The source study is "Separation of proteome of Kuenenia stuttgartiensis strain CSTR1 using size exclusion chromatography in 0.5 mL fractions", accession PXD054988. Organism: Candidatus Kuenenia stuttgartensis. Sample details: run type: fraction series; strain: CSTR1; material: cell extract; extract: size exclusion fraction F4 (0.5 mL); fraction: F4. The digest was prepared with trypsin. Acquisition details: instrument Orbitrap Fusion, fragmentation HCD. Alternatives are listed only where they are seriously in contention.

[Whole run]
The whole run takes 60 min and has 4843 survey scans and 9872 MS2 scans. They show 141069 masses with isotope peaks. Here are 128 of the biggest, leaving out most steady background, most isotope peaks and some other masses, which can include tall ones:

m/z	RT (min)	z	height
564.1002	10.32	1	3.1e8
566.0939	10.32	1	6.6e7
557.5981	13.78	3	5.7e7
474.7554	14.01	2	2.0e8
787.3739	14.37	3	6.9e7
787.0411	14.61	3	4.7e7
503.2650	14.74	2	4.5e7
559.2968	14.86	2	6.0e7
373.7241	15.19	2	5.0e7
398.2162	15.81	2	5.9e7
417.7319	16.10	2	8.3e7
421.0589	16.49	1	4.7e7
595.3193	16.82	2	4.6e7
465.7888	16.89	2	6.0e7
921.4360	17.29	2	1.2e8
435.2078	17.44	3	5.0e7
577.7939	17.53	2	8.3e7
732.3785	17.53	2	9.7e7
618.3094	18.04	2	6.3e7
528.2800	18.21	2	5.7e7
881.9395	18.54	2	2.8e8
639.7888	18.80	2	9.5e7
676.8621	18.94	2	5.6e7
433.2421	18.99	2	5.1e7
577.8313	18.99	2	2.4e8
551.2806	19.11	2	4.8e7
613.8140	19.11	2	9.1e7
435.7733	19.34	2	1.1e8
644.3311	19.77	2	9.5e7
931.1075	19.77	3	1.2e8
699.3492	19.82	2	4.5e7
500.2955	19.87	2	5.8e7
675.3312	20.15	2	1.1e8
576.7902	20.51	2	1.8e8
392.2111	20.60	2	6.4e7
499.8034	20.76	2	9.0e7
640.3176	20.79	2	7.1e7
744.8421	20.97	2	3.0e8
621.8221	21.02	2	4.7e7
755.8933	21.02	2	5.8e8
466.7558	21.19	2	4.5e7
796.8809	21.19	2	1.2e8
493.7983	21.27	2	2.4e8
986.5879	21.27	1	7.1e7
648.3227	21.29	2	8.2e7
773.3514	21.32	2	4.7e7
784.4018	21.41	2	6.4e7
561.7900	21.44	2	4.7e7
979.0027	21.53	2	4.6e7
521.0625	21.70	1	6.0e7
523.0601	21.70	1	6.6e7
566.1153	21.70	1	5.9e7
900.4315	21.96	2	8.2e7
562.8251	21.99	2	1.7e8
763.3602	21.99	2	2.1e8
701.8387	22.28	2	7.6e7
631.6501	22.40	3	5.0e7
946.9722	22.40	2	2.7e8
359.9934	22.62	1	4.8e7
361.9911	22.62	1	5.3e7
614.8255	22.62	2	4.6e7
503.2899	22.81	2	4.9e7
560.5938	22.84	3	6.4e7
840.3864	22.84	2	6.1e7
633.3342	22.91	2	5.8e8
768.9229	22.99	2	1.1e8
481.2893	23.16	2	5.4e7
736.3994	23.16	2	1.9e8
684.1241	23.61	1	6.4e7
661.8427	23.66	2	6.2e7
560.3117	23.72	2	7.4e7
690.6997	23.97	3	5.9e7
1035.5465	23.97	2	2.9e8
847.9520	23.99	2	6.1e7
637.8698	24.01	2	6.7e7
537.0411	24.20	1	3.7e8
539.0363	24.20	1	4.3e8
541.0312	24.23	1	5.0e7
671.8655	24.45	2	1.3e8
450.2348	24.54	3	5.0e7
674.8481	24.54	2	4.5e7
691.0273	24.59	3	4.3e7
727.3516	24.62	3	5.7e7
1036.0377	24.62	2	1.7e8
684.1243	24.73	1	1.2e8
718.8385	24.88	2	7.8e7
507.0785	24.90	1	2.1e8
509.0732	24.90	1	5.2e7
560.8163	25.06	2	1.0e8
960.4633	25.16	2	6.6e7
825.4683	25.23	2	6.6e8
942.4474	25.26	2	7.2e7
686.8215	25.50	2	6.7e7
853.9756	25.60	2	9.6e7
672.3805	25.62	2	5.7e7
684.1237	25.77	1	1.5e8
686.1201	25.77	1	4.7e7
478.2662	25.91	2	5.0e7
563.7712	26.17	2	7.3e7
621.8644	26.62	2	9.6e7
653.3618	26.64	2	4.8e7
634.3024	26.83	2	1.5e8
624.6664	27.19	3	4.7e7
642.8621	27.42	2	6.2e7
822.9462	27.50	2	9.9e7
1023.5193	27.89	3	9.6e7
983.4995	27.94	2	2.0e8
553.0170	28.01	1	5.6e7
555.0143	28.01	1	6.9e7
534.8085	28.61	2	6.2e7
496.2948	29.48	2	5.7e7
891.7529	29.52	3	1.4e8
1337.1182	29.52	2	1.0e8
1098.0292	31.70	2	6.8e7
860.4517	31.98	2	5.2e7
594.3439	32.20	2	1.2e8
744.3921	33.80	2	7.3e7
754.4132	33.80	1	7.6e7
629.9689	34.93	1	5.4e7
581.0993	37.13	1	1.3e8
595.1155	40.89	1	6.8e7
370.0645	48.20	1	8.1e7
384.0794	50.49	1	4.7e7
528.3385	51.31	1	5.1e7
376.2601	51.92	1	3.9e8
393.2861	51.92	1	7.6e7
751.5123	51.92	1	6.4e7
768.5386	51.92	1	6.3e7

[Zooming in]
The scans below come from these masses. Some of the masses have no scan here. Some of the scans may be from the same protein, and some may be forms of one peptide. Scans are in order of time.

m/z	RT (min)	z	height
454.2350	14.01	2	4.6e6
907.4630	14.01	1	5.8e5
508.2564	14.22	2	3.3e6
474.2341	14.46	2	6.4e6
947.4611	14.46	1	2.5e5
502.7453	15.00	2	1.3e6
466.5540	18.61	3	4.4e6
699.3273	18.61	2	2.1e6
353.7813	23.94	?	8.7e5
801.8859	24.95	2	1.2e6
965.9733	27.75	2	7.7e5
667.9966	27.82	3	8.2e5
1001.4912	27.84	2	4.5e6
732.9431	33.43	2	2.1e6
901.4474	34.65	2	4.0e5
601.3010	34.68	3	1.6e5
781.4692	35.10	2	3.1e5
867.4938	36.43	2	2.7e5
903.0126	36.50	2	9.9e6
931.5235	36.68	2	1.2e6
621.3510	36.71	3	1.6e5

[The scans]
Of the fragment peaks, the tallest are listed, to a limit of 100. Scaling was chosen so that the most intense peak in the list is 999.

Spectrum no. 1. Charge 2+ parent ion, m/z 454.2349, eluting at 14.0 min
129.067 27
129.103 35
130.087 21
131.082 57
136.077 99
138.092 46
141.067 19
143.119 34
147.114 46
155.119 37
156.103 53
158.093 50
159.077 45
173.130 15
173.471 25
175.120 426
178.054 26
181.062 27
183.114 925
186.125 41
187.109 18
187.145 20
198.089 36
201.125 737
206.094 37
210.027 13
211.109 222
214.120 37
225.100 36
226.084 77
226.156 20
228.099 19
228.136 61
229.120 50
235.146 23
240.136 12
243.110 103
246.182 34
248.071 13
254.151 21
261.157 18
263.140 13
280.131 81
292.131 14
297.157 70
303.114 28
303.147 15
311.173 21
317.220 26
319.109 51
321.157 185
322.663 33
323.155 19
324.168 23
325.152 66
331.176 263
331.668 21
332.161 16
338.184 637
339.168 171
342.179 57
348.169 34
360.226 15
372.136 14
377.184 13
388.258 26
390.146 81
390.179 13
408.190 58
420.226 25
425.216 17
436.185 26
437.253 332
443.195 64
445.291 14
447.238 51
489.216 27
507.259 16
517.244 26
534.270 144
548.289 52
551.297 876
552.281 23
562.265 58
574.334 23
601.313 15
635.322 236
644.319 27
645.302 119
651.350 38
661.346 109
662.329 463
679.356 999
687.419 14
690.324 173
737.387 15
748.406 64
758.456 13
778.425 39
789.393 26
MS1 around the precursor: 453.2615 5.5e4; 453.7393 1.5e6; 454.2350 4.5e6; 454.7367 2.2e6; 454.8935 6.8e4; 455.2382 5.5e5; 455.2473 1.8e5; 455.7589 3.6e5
Peaks accounted for: {"y(1)": 175.120, "y(2)": 338.184, "y(3)": 437.253, "y(4)": 551.297, "y(5)": 679.356, "y(6)": 778.425, "b(2)": 229.120, "y(1)-17": 158.093, "y(2)-17": 321.157, "y(3)-17": 420.226, "y(4)-17": 534.270, "y(5)-17": 662.329, "y(5)-17^2": 331.668, "b(2)-18": 211.109, "b(3)-18": 339.168, "b(5)-18": 552.281, "a(2)": 201.125, "int(NV-28)": 186.125, "int(NV)": 214.120, "int(VQ)": 228.136, "int(VY-28)": 235.146, "int(QN)": 243.110, "int(VY)": 263.140, "int(VQN)": 342.179, "int(NVY)": 377.184, "Imm-Y": 136.077}
What it could be:
1. EVQNVYR [99%]
Further peaks fit a co-eluting peptide: GTISC(cam)AAVK (2+, m/z 453.74): y(1) 147.114, b(2) 159.077, y(2) 246.182, y(3) 317.220, y(4) 388.258, y(5) 548.289, y(6) 635.322, y(7) 748.406

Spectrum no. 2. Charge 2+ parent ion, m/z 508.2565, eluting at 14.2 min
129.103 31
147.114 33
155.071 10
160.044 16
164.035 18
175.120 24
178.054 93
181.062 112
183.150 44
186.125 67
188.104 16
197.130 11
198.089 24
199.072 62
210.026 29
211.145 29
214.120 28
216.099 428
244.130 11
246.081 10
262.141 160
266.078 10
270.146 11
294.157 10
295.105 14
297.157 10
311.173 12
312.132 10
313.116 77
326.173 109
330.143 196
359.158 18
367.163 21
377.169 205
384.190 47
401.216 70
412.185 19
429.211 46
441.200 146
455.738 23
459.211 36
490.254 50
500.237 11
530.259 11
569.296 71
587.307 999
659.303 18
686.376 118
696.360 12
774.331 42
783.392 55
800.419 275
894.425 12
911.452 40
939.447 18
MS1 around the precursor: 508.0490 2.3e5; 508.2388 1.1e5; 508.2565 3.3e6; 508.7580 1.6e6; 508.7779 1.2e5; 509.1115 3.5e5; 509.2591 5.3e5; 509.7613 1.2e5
Peaks accounted for: {"y(1)": 147.114, "y(2)": 262.141, "y(3)": 377.169, "y(4)": 490.254, "y(5)": 587.307, "y(5)^2": 294.157, "y(6)": 686.376, "y(7)": 800.419, "b(2)": 216.099, "b(3)": 330.143, "b(4)": 429.211, "y(1)-18": 129.103, "y(2)-18": 244.130, "y(3)-18": 359.158, "y(5)-18": 569.296, "y(7)-17": 783.392, "y(8)-17": 911.452, "y(8)-18^2": 455.738, "b(2)-18": 198.089, "b(2)-17": 199.072, "b(3)-18": 312.132, "b(3)-17": 313.116, "b(4)-17": 412.185, "a(2)": 188.104, "a(4)": 401.216, "int(PI-28)": 183.150, "int(NV-28)": 186.125, "int(VP)": 197.130, "int(PI)": 211.145, "int(NV)": 214.120, "int(NVP)": 311.173, "int(PID)": 326.173, "int(PIDD)": 441.200}
What it could be:
1. SQNVPIDDK [99%]

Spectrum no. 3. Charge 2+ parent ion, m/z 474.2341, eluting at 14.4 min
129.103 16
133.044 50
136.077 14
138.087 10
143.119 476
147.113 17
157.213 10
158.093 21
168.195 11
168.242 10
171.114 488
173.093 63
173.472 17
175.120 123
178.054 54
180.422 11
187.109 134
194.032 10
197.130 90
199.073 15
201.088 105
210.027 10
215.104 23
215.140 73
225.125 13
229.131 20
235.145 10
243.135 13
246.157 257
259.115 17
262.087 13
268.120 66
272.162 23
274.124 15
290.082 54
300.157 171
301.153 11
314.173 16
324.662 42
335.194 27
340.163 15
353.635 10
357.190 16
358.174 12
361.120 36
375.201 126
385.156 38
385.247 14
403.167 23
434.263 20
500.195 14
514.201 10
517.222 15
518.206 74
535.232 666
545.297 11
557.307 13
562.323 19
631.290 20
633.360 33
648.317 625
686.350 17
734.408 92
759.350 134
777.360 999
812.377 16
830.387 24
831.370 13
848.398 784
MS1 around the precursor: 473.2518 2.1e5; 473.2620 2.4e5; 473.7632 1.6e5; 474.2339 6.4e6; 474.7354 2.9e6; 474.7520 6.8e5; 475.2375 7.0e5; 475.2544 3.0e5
Peaks accounted for: {"y(1)": 175.120, "y(2)": 246.157, "y(3)": 375.201, "y(4)": 535.232, "y(4)^2": 268.120, "y(5)": 648.317, "y(5)^2": 324.662, "y(6)": 777.360, "y(7)": 848.398, "b(2)": 171.114, "b(3)": 300.157, "y(1)-17": 158.093, "y(2)-17": 229.131, "y(3)-18": 357.190, "y(3)-17": 358.174, "y(4)-18": 517.222, "y(4)-17": 518.206, "y(4)-18^2": 259.115, "y(5)-17": 631.290, "y(6)-18": 759.350, "y(7)-18": 830.387, "y(7)-17": 831.370, "a(2)": 143.119, "a(3)": 272.162, "int(AE-28)": 173.093, "int(AE)": 201.088, "int(EI-28)": 215.140, "int(EI-18)": 225.125, "int(EI)": 243.135, "int(C(cam)E-28)": 262.087, "int(IC(cam))": 274.124, "int(C(cam)E)": 290.082, "int(AEI)": 314.173, "int(C(cam)EA)": 361.120, "int(EIC(cam)-18)": 385.156, "int(EIC(cam))": 403.167, "Imm-C(cam)": 133.044}
What it could be:
1. VAEIC(cam)EAR [99%]
Further peaks fit a co-eluting peptide: DVTAQVSTK (2+, m/z 474.75): y(1) 147.113, b(2) 215.104, y(3) 335.194, y(4) 434.263, y(5) 562.323, y(6) 633.360, y(7) 734.408

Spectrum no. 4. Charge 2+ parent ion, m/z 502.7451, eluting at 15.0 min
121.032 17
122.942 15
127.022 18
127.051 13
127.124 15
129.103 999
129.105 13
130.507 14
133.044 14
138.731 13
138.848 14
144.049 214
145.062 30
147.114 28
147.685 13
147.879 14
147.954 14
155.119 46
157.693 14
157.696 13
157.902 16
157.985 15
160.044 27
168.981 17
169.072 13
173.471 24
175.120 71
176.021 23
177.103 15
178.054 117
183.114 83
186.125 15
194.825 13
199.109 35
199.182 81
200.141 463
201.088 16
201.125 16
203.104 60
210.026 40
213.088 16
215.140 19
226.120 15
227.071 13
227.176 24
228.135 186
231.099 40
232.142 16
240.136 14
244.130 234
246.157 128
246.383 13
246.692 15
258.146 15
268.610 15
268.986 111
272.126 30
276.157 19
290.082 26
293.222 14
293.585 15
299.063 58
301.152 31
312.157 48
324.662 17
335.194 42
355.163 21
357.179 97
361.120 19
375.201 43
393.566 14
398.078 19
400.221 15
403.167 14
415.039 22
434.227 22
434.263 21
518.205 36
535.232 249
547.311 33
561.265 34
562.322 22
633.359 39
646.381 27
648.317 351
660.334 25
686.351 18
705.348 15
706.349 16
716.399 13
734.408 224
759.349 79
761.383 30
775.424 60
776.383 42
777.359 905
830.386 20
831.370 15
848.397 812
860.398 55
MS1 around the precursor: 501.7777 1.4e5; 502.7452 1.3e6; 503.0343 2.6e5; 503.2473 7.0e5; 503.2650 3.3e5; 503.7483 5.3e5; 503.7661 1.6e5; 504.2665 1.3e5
Compared with scan 3, this peptide measures about 57.02 Da heavier. The peaks in common include scan 3's y(1), y(2), y(3), y(4), y(5), y(5)^2, y(6) and y(7). Moved by the same mass: that scan's b(2) to 228.135, b(3) to 357.179.
Peaks accounted for: {"y(1)": 175.120, "y(2)": 246.157, "y(3)": 375.201, "y(4)": 535.232, "y(5)": 648.317, "y(5)^2": 324.662, "y(6)": 777.359, "y(7)": 848.397, "b(2)": 228.135, "b(3)": 357.179, "y(4)-17": 518.205, "y(7)-17": 831.370, "a(1)": 129.103, "a(2)": 200.141, "int(AE)": 201.088, "int(C(cam)E)": 290.082, "int(C(cam)EA)": 361.120, "int(EIC(cam))": 403.167, "Imm-C(cam)": 133.044}
What it could be:
1. (cam)-VAEIC(cam)EAR [85%]

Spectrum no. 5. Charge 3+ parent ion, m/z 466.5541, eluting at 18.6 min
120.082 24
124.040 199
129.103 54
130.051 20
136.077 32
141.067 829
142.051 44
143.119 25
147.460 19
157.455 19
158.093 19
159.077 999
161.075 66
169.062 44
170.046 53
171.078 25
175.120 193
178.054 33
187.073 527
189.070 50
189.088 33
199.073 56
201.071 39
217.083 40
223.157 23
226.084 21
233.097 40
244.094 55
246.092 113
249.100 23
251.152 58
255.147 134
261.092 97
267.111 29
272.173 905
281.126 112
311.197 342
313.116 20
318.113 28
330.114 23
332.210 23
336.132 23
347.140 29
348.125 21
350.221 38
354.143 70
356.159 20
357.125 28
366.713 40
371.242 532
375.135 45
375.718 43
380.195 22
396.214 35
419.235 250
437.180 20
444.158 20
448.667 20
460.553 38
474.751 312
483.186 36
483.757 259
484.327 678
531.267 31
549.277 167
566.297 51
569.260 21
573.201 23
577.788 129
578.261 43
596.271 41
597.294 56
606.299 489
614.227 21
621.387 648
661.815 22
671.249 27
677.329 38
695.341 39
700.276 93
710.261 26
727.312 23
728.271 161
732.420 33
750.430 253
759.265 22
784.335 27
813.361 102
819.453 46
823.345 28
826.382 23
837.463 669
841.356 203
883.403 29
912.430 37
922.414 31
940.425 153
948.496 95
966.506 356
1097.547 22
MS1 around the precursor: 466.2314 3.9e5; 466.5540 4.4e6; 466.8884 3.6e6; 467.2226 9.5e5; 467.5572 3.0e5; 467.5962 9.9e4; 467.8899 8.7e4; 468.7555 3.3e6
Peaks accounted for: {"y(1)": 175.120, "y(2)": 272.173, "y(3)": 371.242, "y(4)": 484.327, "y(5)": 621.387, "y(5)^2": 311.197, "y(6)": 750.430, "y(6)^2": 375.718, "y(7)": 837.463, "y(7)^2": 419.235, "y(8)": 966.506, "y(8)^2": 483.757, "y(9)": 1097.547, "y(9)^2": 549.277, "y(10)^2": 577.788, "y(11)^2": 606.299, "b(2)": 187.073, "b(3)": 244.094, "y(1)-17": 158.093, "y(2)-17": 255.147, "y(6)-18": 732.420, "y(6)-18^2": 366.713, "y(7)-18": 819.453, "y(8)-18": 948.496, "y(8)-18^2": 474.751, "y(11)-18^2": 597.294, "y(12)-18^2": 661.815, "b(2)-18": 169.062, "b(3)-18": 226.084, "b(8)-18": 759.265, "b(9)-18^2": 448.667, "a(2)": 159.077, "precursor-18^3": 460.553, "int(GM-28)": 161.075, "int(GM)": 189.070, "int(ES-28)": 189.088, "int(ES-18)": 199.073, "int(ES)": 217.083, "int(HL-28)": 223.157, "int(ME-28)": 233.097, "int(GGM)": 246.092, "int(EH-18)": 249.100, "int(HL)": 251.152, "int(ME)": 261.092, "int(EH)": 267.111, "int(GME)": 318.113, "int(MES-18)": 330.114, "int(SEH-18)": 336.132, "int(MES)": 348.125, "int(HLV)": 350.221, "int(SEH)": 354.143, "int(EGGM)": 375.135, "int(EHL)": 380.195, "int(ESEH)": 483.186}
What it could be:
1. GEGGMESEHLVPR [99%]

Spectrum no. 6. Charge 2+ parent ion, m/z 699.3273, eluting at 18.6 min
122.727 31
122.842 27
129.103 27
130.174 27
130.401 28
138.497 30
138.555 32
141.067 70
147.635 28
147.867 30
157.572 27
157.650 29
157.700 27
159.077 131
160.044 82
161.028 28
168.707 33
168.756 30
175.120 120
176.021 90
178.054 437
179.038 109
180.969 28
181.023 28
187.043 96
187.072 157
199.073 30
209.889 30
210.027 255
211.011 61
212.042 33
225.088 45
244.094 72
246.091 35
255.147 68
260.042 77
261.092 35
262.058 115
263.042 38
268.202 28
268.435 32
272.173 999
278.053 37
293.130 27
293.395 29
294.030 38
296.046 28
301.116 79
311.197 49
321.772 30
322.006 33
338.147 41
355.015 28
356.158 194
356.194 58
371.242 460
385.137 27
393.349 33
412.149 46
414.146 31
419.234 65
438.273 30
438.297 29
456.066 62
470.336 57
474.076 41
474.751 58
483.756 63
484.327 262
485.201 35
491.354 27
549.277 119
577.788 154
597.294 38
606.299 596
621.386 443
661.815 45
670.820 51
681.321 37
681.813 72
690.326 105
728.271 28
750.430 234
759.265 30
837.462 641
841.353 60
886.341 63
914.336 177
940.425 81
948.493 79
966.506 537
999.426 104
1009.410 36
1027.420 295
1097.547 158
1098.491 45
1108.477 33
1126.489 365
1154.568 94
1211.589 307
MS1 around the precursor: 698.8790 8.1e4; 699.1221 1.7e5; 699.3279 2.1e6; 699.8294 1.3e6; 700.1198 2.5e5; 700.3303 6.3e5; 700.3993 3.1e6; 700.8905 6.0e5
The same neutral mass as scan 5, in a different charge state and at about the same time. Recurring here: scan 5's y(7), y(7)^2, y(8), y(8)^2, y(9), y(9)^2, y(10)^2 and y(11)^2.
Peaks accounted for: {"y(1)": 175.120, "y(2)": 272.173, "y(3)": 371.242, "y(4)": 484.327, "y(5)": 621.386, "y(6)": 750.430, "y(7)": 837.462, "y(7)^2": 419.234, "y(8)": 966.506, "y(8)^2": 483.756, "y(9)": 1097.547, "y(9)^2": 549.277, "y(10)": 1154.568, "y(10)^2": 577.788, "y(11)": 1211.589, "y(11)^2": 606.299, "y(12)^2": 670.820, "b(2)": 187.072, "b(3)": 244.094, "b(4)": 301.116, "b(9)": 914.336, "b(10)": 1027.420, "b(11)": 1126.489, "y(2)-17": 255.147, "y(8)-18": 948.493, "y(8)-18^2": 474.751, "y(11)-18^2": 597.294, "y(12)-18^2": 661.815, "b(5)-18": 414.146, "b(8)-18": 759.265, "b(10)-18": 1009.410, "b(11)-18": 1108.477, "a(2)": 159.077, "a(9)": 886.341, "a(10)": 999.426, "a(11)": 1098.491, "precursor-18^2": 690.326, "int(GGM)": 246.091, "int(ME)": 261.092}
What it could be:
1. GEGGMESEHLVPR [99%]

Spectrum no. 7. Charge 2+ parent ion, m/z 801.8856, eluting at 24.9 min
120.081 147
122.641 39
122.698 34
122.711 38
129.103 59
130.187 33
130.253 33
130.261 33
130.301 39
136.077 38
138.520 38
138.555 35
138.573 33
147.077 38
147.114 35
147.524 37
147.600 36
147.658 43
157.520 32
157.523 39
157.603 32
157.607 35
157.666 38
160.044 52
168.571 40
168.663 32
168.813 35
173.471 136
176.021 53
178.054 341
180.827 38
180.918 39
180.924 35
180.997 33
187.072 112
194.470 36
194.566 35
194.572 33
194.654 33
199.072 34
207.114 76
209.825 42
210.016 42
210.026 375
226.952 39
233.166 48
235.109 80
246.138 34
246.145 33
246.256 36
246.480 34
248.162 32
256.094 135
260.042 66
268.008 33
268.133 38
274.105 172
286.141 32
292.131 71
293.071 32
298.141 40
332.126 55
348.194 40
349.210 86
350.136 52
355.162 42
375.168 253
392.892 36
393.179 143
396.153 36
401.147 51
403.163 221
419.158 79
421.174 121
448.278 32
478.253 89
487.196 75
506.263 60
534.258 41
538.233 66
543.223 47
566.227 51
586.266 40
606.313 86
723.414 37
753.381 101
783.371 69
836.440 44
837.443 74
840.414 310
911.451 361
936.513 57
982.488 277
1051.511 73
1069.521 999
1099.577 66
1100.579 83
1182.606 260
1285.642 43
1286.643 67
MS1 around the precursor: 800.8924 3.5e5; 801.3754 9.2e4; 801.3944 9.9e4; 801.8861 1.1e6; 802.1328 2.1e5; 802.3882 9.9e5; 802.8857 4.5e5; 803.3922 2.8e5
Peaks accounted for: {"y(1)": 147.114, "y(2)": 248.162, "y(3)": 349.210, "y(4)": 478.253, "y(5)": 606.313, "y(6)": 753.381, "y(7)": 840.414, "y(8)": 911.451, "y(9)": 982.488, "y(10)": 1069.521, "y(11)": 1182.606, "b(2)": 187.072, "b(3)": 274.105, "b(4)": 421.174, "b(5)": 534.258, "y(1)-18": 129.103, "y(10)-18": 1051.511, "b(3)-18": 256.094, "b(4)-18": 403.163, "a(4)": 393.179, "a(5)": 506.263, "int(SF-28)": 207.114, "int(SF)": 235.109, "int(DSF-18)": 332.126, "int(SFI)": 348.194, "int(DSF)": 350.136, "Imm-F": 120.081}
What it could be:
1. ADSFISAASFQETTK [99%]

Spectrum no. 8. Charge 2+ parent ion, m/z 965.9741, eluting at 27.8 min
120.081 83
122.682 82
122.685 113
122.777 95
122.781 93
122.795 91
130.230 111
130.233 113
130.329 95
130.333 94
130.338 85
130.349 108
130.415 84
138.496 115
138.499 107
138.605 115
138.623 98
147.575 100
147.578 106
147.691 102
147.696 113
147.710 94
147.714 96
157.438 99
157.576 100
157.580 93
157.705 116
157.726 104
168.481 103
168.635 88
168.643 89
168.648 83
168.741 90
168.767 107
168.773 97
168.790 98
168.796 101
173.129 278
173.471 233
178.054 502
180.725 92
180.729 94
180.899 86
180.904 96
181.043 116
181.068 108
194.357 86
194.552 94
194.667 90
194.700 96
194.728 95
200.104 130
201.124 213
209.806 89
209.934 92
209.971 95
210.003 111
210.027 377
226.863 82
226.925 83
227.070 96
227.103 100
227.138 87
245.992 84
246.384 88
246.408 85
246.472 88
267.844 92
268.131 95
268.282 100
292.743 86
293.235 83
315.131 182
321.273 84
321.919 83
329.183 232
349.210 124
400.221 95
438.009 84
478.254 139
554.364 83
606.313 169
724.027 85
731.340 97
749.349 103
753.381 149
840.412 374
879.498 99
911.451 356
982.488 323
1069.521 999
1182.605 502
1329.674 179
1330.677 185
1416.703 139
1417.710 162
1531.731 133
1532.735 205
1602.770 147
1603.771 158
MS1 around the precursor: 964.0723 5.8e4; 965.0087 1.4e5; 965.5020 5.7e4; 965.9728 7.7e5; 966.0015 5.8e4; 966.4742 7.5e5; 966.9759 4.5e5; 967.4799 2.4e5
Relative to scan 7, this peptide measures about 328.18 Da heavier. Recurring here: that scan's y(4), y(5), y(6), y(7), y(8), y(9), y(10) and y(11). Moved by the same mass: scan 7's b(4) to 749.349 (b(7) here).
Peaks accounted for: {"y(3)": 349.210, "y(4)": 478.254, "y(5)": 606.313, "y(6)": 753.381, "y(7)": 840.412, "y(8)": 911.451, "y(9)": 982.488, "y(10)": 1069.521, "y(11)": 1182.605, "y(12)": 1329.674, "y(13)": 1416.703, "y(14)": 1531.731, "y(15)": 1602.770, "b(2)": 201.124, "b(3)": 329.183, "b(4)": 400.221, "b(7)": 749.349, "b(7)-18": 731.340, "a(2)": 173.129, "int(QAD)": 315.131, "Imm-F": 120.081, "y(12)+i": 1330.677, "y(13)+i": 1417.710, "y(14)+i": 1532.735, "y(15)+i": 1603.771}
What it could be:
1. SLQADSFISAASFQETTK [99%]

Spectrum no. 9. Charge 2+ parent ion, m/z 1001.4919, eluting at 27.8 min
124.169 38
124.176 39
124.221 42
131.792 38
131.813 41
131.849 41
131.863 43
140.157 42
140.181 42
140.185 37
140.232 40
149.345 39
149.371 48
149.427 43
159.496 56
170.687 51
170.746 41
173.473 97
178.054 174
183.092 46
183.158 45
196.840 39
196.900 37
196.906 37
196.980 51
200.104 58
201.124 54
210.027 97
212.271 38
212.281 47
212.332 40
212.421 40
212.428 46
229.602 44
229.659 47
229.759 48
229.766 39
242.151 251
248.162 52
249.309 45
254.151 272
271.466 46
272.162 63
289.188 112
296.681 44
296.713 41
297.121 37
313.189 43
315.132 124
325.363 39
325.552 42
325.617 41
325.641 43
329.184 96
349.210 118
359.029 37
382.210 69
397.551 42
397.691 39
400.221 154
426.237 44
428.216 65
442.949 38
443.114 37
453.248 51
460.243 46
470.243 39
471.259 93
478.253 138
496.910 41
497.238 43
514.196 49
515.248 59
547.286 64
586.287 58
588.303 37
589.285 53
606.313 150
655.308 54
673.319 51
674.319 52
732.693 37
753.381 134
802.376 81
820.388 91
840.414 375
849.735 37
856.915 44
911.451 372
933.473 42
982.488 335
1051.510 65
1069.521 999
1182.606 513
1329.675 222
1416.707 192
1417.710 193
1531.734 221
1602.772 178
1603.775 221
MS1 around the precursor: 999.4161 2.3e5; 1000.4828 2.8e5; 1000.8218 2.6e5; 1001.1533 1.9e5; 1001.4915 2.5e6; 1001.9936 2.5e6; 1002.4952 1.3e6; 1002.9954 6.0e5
Compared with scan 8, the neutral mass is about 71.04 Da heavier. The peaks in common include that scan's y(8), y(9), y(10), y(11), y(12), y(13), y(14) and y(15). Moved by the same mass: scan 8's b(2) to 272.162 (b(3) here), b(3) to 400.221 (b(4) here), b(4) to 471.259 (b(5) here), b(7) to 820.388 (b(8) here).
Peaks accounted for: {"y(2)": 248.162, "y(3)": 349.210, "y(4)": 478.253, "y(5)": 606.313, "y(6)": 753.381, "y(7)": 840.414, "y(8)": 911.451, "y(9)": 982.488, "y(10)": 1069.521, "y(11)": 1182.606, "y(12)": 1329.675, "y(13)": 1416.707, "y(14)": 1531.734, "y(15)": 1602.772, "b(3)": 272.162, "b(4)": 400.221, "b(5)": 471.259, "b(6)": 586.287, "b(7)": 673.319, "b(8)": 820.388, "b(9)": 933.473, "y(4)-18": 460.243, "y(5)-18": 588.303, "y(5)-17": 589.285, "y(10)-18": 1051.510, "y(16)-18^2": 856.915, "b(3)-18": 254.151, "b(4)-18": 382.210, "b(5)-18": 453.248, "b(7)-18": 655.308, "b(8)-18": 802.376, "int(QA)": 200.104, "int(SL)": 201.124, "int(LQ)": 242.151, "int(LQA)": 313.189, "int(QAD)": 315.132, "int(SLQ)": 329.184, "int(LQAD)": 428.216, "y(13)+i": 1417.710, "y(15)+i": 1603.775}
What it could be:
1. ASLQADSFISAASFQETTK [99%]

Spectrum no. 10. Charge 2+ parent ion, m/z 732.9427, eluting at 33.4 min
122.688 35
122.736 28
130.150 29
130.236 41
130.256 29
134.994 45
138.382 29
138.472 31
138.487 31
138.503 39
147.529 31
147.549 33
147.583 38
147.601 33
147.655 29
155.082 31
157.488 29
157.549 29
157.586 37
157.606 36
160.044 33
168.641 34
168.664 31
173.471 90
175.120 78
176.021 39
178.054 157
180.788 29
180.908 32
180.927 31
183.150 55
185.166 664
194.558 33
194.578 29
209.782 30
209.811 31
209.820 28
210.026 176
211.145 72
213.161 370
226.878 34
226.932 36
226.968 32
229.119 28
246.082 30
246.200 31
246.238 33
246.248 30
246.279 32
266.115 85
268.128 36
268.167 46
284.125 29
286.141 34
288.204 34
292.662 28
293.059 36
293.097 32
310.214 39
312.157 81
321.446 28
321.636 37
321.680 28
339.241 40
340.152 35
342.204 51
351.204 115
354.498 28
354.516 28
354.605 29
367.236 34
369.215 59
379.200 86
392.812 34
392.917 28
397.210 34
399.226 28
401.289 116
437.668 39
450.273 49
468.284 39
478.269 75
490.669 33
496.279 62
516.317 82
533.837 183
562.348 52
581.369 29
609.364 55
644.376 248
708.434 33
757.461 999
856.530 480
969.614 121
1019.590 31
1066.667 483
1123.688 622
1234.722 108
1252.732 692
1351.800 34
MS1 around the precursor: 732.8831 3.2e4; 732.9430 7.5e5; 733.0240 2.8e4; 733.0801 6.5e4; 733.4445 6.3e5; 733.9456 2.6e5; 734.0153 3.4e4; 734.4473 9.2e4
Peaks accounted for: {"y(1)": 175.120, "y(2)": 288.204, "y(3)": 401.289, "y(4)": 516.317, "y(5)": 644.376, "y(6)": 757.461, "y(7)": 856.530, "y(8)": 969.614, "y(9)": 1066.667, "y(9)^2": 533.837, "y(10)": 1123.688, "y(10)^2": 562.348, "y(11)": 1252.732, "y(12)": 1351.800, "b(2)": 213.161, "b(3)": 342.204, "b(4)": 399.226, "b(5)": 496.279, "b(6)": 609.364, "b(7)": 708.434, "y(11)-18": 1234.722, "b(5)-18": 478.269, "a(2)": 185.166, "a(5)": 468.284, "a(6)": 581.369, "int(GP)": 155.082, "int(PL-28)": 183.150, "int(PL)": 211.145, "int(VE)": 229.119, "int(EGP-18)": 266.115, "int(GPL)": 268.167, "int(EGP)": 284.125, "int(VEG)": 286.141, "int(PLV)": 310.214, "int(GPLV)": 367.236, "int(EGPL)": 397.210}
What it could be:
1. LVEGPLVLQDILR [99%]

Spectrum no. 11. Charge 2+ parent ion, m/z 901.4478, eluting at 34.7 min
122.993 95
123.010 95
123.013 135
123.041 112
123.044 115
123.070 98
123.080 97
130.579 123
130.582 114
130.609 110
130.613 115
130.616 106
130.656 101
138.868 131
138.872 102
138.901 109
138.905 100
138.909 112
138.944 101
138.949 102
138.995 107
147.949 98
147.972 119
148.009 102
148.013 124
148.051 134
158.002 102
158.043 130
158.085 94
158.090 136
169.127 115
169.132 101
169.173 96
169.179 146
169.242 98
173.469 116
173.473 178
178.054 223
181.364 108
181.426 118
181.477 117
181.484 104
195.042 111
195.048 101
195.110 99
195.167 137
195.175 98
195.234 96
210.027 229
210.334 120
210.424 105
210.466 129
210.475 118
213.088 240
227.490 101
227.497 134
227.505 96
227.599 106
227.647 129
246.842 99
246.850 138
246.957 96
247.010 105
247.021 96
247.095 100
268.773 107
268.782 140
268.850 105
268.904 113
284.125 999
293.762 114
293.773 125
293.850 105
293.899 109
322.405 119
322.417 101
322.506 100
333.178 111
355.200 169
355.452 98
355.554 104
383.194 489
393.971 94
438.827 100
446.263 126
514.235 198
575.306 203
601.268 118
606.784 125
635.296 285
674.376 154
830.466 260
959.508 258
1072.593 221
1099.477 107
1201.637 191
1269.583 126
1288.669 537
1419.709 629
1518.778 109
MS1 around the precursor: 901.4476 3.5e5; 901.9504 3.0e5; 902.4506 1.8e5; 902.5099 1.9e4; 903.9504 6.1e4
Peaks accounted for: {"y(3)": 333.178, "y(4)": 446.263, "y(5)": 575.306, "y(6)": 674.376, "y(8)": 830.466, "y(9)": 959.508, "y(10)": 1072.593, "y(11)": 1201.637, "y(12)": 1288.669, "y(13)": 1419.709, "y(14)": 1518.778, "b(2)": 213.088, "b(3)": 284.125, "b(4)": 383.194, "b(5)": 514.235, "b(6)": 601.268, "a(4)": 355.200}
What it could be:
1. DPAVMSEIEGVVELGEK [99%]

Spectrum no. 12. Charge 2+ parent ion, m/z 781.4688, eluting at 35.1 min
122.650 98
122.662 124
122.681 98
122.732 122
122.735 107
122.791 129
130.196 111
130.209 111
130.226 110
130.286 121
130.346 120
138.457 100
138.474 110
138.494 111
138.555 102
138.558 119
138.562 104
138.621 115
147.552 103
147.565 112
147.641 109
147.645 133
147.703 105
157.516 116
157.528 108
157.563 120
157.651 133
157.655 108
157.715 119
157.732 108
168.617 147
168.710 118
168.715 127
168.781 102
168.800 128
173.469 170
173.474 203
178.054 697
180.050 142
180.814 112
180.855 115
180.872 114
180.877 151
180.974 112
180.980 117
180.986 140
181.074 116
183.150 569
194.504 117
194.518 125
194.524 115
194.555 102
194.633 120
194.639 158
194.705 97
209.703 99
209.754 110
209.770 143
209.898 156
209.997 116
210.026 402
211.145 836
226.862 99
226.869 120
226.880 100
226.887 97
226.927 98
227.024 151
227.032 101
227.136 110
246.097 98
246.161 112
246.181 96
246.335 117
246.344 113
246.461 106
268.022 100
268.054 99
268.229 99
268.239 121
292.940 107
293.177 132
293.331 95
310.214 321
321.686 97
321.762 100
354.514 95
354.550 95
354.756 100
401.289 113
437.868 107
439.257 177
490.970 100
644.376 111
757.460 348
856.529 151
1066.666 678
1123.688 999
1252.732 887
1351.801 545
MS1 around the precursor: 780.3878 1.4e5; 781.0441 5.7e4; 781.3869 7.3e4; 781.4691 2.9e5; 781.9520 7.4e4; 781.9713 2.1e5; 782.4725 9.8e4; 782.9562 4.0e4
Compared with scan 10, the neutral mass is about 97.05 Da heavier. The peaks in common include scan 10's y(3), y(5), y(6), y(7), y(9), y(10), y(11) and y(12). Shifted by that mass: scan 10's b(2) to 310.214 (b(3) here), b(3) to 439.257 (b(4) here).
Peaks accounted for: {"y(3)": 401.289, "y(5)": 644.376, "y(6)": 757.460, "y(7)": 856.529, "y(9)": 1066.666, "y(10)": 1123.688, "y(11)": 1252.732, "y(12)": 1351.801, "b(2)": 211.145, "b(3)": 310.214, "b(4)": 439.257, "a(2)": 183.150}
What it could be:
1. PLVEGPLVLQDILR [99%]

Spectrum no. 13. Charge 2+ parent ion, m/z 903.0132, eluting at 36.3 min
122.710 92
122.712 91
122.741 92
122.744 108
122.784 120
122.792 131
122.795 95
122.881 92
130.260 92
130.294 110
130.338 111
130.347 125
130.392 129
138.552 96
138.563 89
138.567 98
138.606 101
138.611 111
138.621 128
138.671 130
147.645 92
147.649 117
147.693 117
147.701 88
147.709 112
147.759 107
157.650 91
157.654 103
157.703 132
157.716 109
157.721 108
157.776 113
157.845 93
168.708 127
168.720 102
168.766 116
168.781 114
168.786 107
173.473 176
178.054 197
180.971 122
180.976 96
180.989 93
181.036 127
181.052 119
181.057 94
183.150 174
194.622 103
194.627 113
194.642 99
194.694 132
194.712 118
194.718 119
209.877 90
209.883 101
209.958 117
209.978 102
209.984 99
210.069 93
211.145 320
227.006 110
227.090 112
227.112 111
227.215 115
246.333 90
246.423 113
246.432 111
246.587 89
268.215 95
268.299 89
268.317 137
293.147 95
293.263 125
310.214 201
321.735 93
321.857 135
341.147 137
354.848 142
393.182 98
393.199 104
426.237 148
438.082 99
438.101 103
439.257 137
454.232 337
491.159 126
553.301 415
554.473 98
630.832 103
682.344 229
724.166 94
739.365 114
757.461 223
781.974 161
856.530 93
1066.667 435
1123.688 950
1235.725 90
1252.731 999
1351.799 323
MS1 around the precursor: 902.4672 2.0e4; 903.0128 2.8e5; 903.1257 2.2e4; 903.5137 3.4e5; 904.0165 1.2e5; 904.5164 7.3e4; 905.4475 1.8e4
Compared with scan 12, the neutral mass is about 243.09 Da heavier. The peaks in common include that scan's y(6), y(7), y(9), y(10), y(11) and y(12). Shifted by that mass: that scan's b(2) to 454.232 (b(5) here), b(3) to 553.301 (b(6) here), b(4) to 682.344 (b(7) here).
Peaks accounted for: {"y(6)": 757.461, "y(7)": 856.530, "y(9)": 1066.667, "y(10)": 1123.688, "y(11)": 1252.731, "y(12)": 1351.799, "b(4)": 341.147, "b(5)": 454.232, "b(6)": 553.301, "b(7)": 682.344, "b(8)": 739.365, "a(5)": 426.237, "int(PLV)": 310.214, "int(PLVE)": 439.257}
What it could be:
1. AGDPLVEGPLVLQDILR [90%]

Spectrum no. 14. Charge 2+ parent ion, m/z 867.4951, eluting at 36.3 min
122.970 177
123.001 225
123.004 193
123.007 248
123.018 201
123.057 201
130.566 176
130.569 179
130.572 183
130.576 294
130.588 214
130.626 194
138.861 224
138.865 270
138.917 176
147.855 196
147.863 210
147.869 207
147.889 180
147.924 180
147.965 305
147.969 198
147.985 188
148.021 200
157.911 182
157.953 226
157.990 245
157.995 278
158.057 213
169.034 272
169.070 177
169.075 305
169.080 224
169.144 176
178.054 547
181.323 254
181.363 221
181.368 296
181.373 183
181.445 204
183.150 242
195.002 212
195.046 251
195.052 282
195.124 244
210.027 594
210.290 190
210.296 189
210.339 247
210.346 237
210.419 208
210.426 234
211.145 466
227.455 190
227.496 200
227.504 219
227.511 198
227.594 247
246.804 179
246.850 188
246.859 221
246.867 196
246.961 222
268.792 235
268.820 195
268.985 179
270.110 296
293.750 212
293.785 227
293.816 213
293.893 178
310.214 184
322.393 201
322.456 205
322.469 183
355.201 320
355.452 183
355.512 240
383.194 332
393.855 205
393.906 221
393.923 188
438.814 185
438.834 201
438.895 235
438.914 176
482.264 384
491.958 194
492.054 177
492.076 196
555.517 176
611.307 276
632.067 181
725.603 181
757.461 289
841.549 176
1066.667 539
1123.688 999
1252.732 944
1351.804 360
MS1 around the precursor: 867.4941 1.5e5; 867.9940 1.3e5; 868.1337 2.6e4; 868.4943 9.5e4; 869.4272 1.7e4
Relative to scan 13, the neutral mass is about 71.04 Da lighter. Shared peaks include that scan's y(6), y(9), y(10), y(11) and y(12). Shifted by that mass: that scan's b(4) to 270.110 (b(3) here), b(5) to 383.194 (b(4) here), b(6) to 482.264 (b(5) here), b(7) to 611.307 (b(6) here).
Peaks accounted for: {"y(6)": 757.461, "y(9)": 1066.667, "y(10)": 1123.688, "y(11)": 1252.732, "y(12)": 1351.804, "b(3)": 270.110, "b(4)": 383.194, "b(5)": 482.264, "b(6)": 611.307, "a(4)": 355.201}
What it could be:
1. GDPLVEGPLVLQDILR [85%]

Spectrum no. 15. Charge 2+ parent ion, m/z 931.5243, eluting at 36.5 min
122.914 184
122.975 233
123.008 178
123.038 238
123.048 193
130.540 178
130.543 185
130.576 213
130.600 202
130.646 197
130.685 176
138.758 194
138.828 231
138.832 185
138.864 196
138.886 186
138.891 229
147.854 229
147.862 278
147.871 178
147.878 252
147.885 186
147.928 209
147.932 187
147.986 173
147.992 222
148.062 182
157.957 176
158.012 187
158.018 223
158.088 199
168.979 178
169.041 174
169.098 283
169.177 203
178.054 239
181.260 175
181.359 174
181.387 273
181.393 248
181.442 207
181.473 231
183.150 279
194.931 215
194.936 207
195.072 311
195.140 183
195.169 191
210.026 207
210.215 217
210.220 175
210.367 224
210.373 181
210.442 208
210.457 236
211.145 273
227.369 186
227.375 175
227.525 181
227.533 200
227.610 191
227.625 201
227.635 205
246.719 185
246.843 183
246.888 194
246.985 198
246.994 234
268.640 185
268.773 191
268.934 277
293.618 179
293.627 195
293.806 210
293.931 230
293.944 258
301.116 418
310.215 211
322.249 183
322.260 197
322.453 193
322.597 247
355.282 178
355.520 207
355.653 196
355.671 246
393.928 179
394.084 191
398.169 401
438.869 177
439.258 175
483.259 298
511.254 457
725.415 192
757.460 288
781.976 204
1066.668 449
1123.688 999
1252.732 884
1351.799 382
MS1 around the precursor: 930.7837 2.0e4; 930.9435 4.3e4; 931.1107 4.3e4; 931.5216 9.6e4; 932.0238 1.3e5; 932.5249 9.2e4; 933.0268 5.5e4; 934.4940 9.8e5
Peaks accounted for: {"y(6)": 757.460, "y(9)": 1066.668, "y(10)": 1123.688, "y(11)": 1252.732, "y(12)": 1351.799, "b(3)": 301.116, "b(4)": 398.169, "b(5)": 511.254, "a(5)": 483.259}
What it could be:
1. (cam)-AGDPLVEGPLVLQDILR [40%]

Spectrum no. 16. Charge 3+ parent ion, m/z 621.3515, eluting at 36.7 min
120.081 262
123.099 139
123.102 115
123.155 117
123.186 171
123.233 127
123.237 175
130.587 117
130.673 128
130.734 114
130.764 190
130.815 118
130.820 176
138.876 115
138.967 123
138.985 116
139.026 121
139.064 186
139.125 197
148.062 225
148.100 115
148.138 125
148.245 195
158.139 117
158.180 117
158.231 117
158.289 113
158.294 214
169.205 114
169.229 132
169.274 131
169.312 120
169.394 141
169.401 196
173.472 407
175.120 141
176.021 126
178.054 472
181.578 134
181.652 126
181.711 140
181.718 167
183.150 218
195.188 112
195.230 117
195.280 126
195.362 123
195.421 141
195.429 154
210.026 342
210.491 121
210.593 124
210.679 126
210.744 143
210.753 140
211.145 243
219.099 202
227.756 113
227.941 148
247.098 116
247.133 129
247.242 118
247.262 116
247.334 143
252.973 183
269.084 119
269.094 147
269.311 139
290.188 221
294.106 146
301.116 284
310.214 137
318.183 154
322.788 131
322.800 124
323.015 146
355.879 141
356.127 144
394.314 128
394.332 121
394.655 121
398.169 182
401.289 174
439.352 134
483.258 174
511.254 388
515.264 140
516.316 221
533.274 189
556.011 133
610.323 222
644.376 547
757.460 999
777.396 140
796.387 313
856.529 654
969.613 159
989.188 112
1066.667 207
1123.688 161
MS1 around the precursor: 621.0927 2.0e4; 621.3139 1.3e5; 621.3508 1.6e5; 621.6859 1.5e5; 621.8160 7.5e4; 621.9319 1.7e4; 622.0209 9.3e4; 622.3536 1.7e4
Relative to scan 13, this peptide measures about 57.02 Da heavier. The peaks in common include that scan's y(6), y(7), y(9) and y(10). Shifted by that mass: that scan's b(4) to 398.169, b(5) to 511.254, b(6) to 610.323, b(8) to 796.387.
Peaks accounted for: {"y(1)": 175.120, "y(3)": 401.289, "y(4)": 516.316, "y(5)": 644.376, "y(6)": 757.460, "y(7)": 856.529, "y(8)": 969.613, "y(9)": 1066.667, "y(10)": 1123.688, "b(3)": 301.116, "b(4)": 398.169, "b(5)": 511.254, "b(6)": 610.323, "b(8)": 796.387, "a(5)": 483.258, "int(PLV)": 310.214}
What it could be:
1. (cam)-AGDPLVEGPLVLQDILR [75%]

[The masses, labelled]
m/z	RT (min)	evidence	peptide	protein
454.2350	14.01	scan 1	EVQNVYR	rpoC
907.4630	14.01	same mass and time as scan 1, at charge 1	EVQNVYR	rpoC
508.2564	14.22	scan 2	SQNVPIDDK	rpoC
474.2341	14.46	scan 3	VAEIC(cam)EAR	rpoC
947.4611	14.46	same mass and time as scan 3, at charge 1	VAEIC(cam)EAR	rpoC
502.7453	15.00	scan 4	(cam)-VAEIC(cam)EAR	rpoC
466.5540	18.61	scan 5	GEGGMESEHLVPR	rpoC
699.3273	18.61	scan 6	GEGGMESEHLVPR	rpoC
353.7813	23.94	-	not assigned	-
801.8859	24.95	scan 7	ADSFISAASFQETTK	rpoC
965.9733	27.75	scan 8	SLQADSFISAASFQETTK	rpoC
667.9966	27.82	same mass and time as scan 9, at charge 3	ASLQADSFISAASFQETTK	rpoC
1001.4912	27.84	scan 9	ASLQADSFISAASFQETTK	rpoC
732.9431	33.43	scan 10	LVEGPLVLQDILR	rpoC
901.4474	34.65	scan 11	DPAVMSEIEGVVELGEK	rpoC
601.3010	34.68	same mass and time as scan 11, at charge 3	DPAVMSEIEGVVELGEK	rpoC
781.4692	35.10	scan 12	PLVEGPLVLQDILR	rpoC
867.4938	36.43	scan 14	GDPLVEGPLVLQDILR	rpoC
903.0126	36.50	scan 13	AGDPLVEGPLVLQDILR	rpoC
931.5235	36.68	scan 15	(cam)-AGDPLVEGPLVLQDILR (only a guess)	rpoC, if the peptide is right
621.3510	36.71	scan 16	(cam)-AGDPLVEGPLVLQDILR (uncertain)	rpoC, if the peptide is right

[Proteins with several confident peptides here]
- Scans 1, 2, 3, 4, 5, 6, 7, 8, 9, 10, 11, 12, 13 and 14: 12 peptides of DNA-directed RNA polymerase subunit beta' (rpoC, Q1Q127, Kuenenia stuttgartiensis). These scans cover residues 1117-1124, 1128-1144, 1155-1167, 1181-1197, 1211-1226 and 1287-1305 of its 1369 residues. Scans 15 and 16 may belong here too.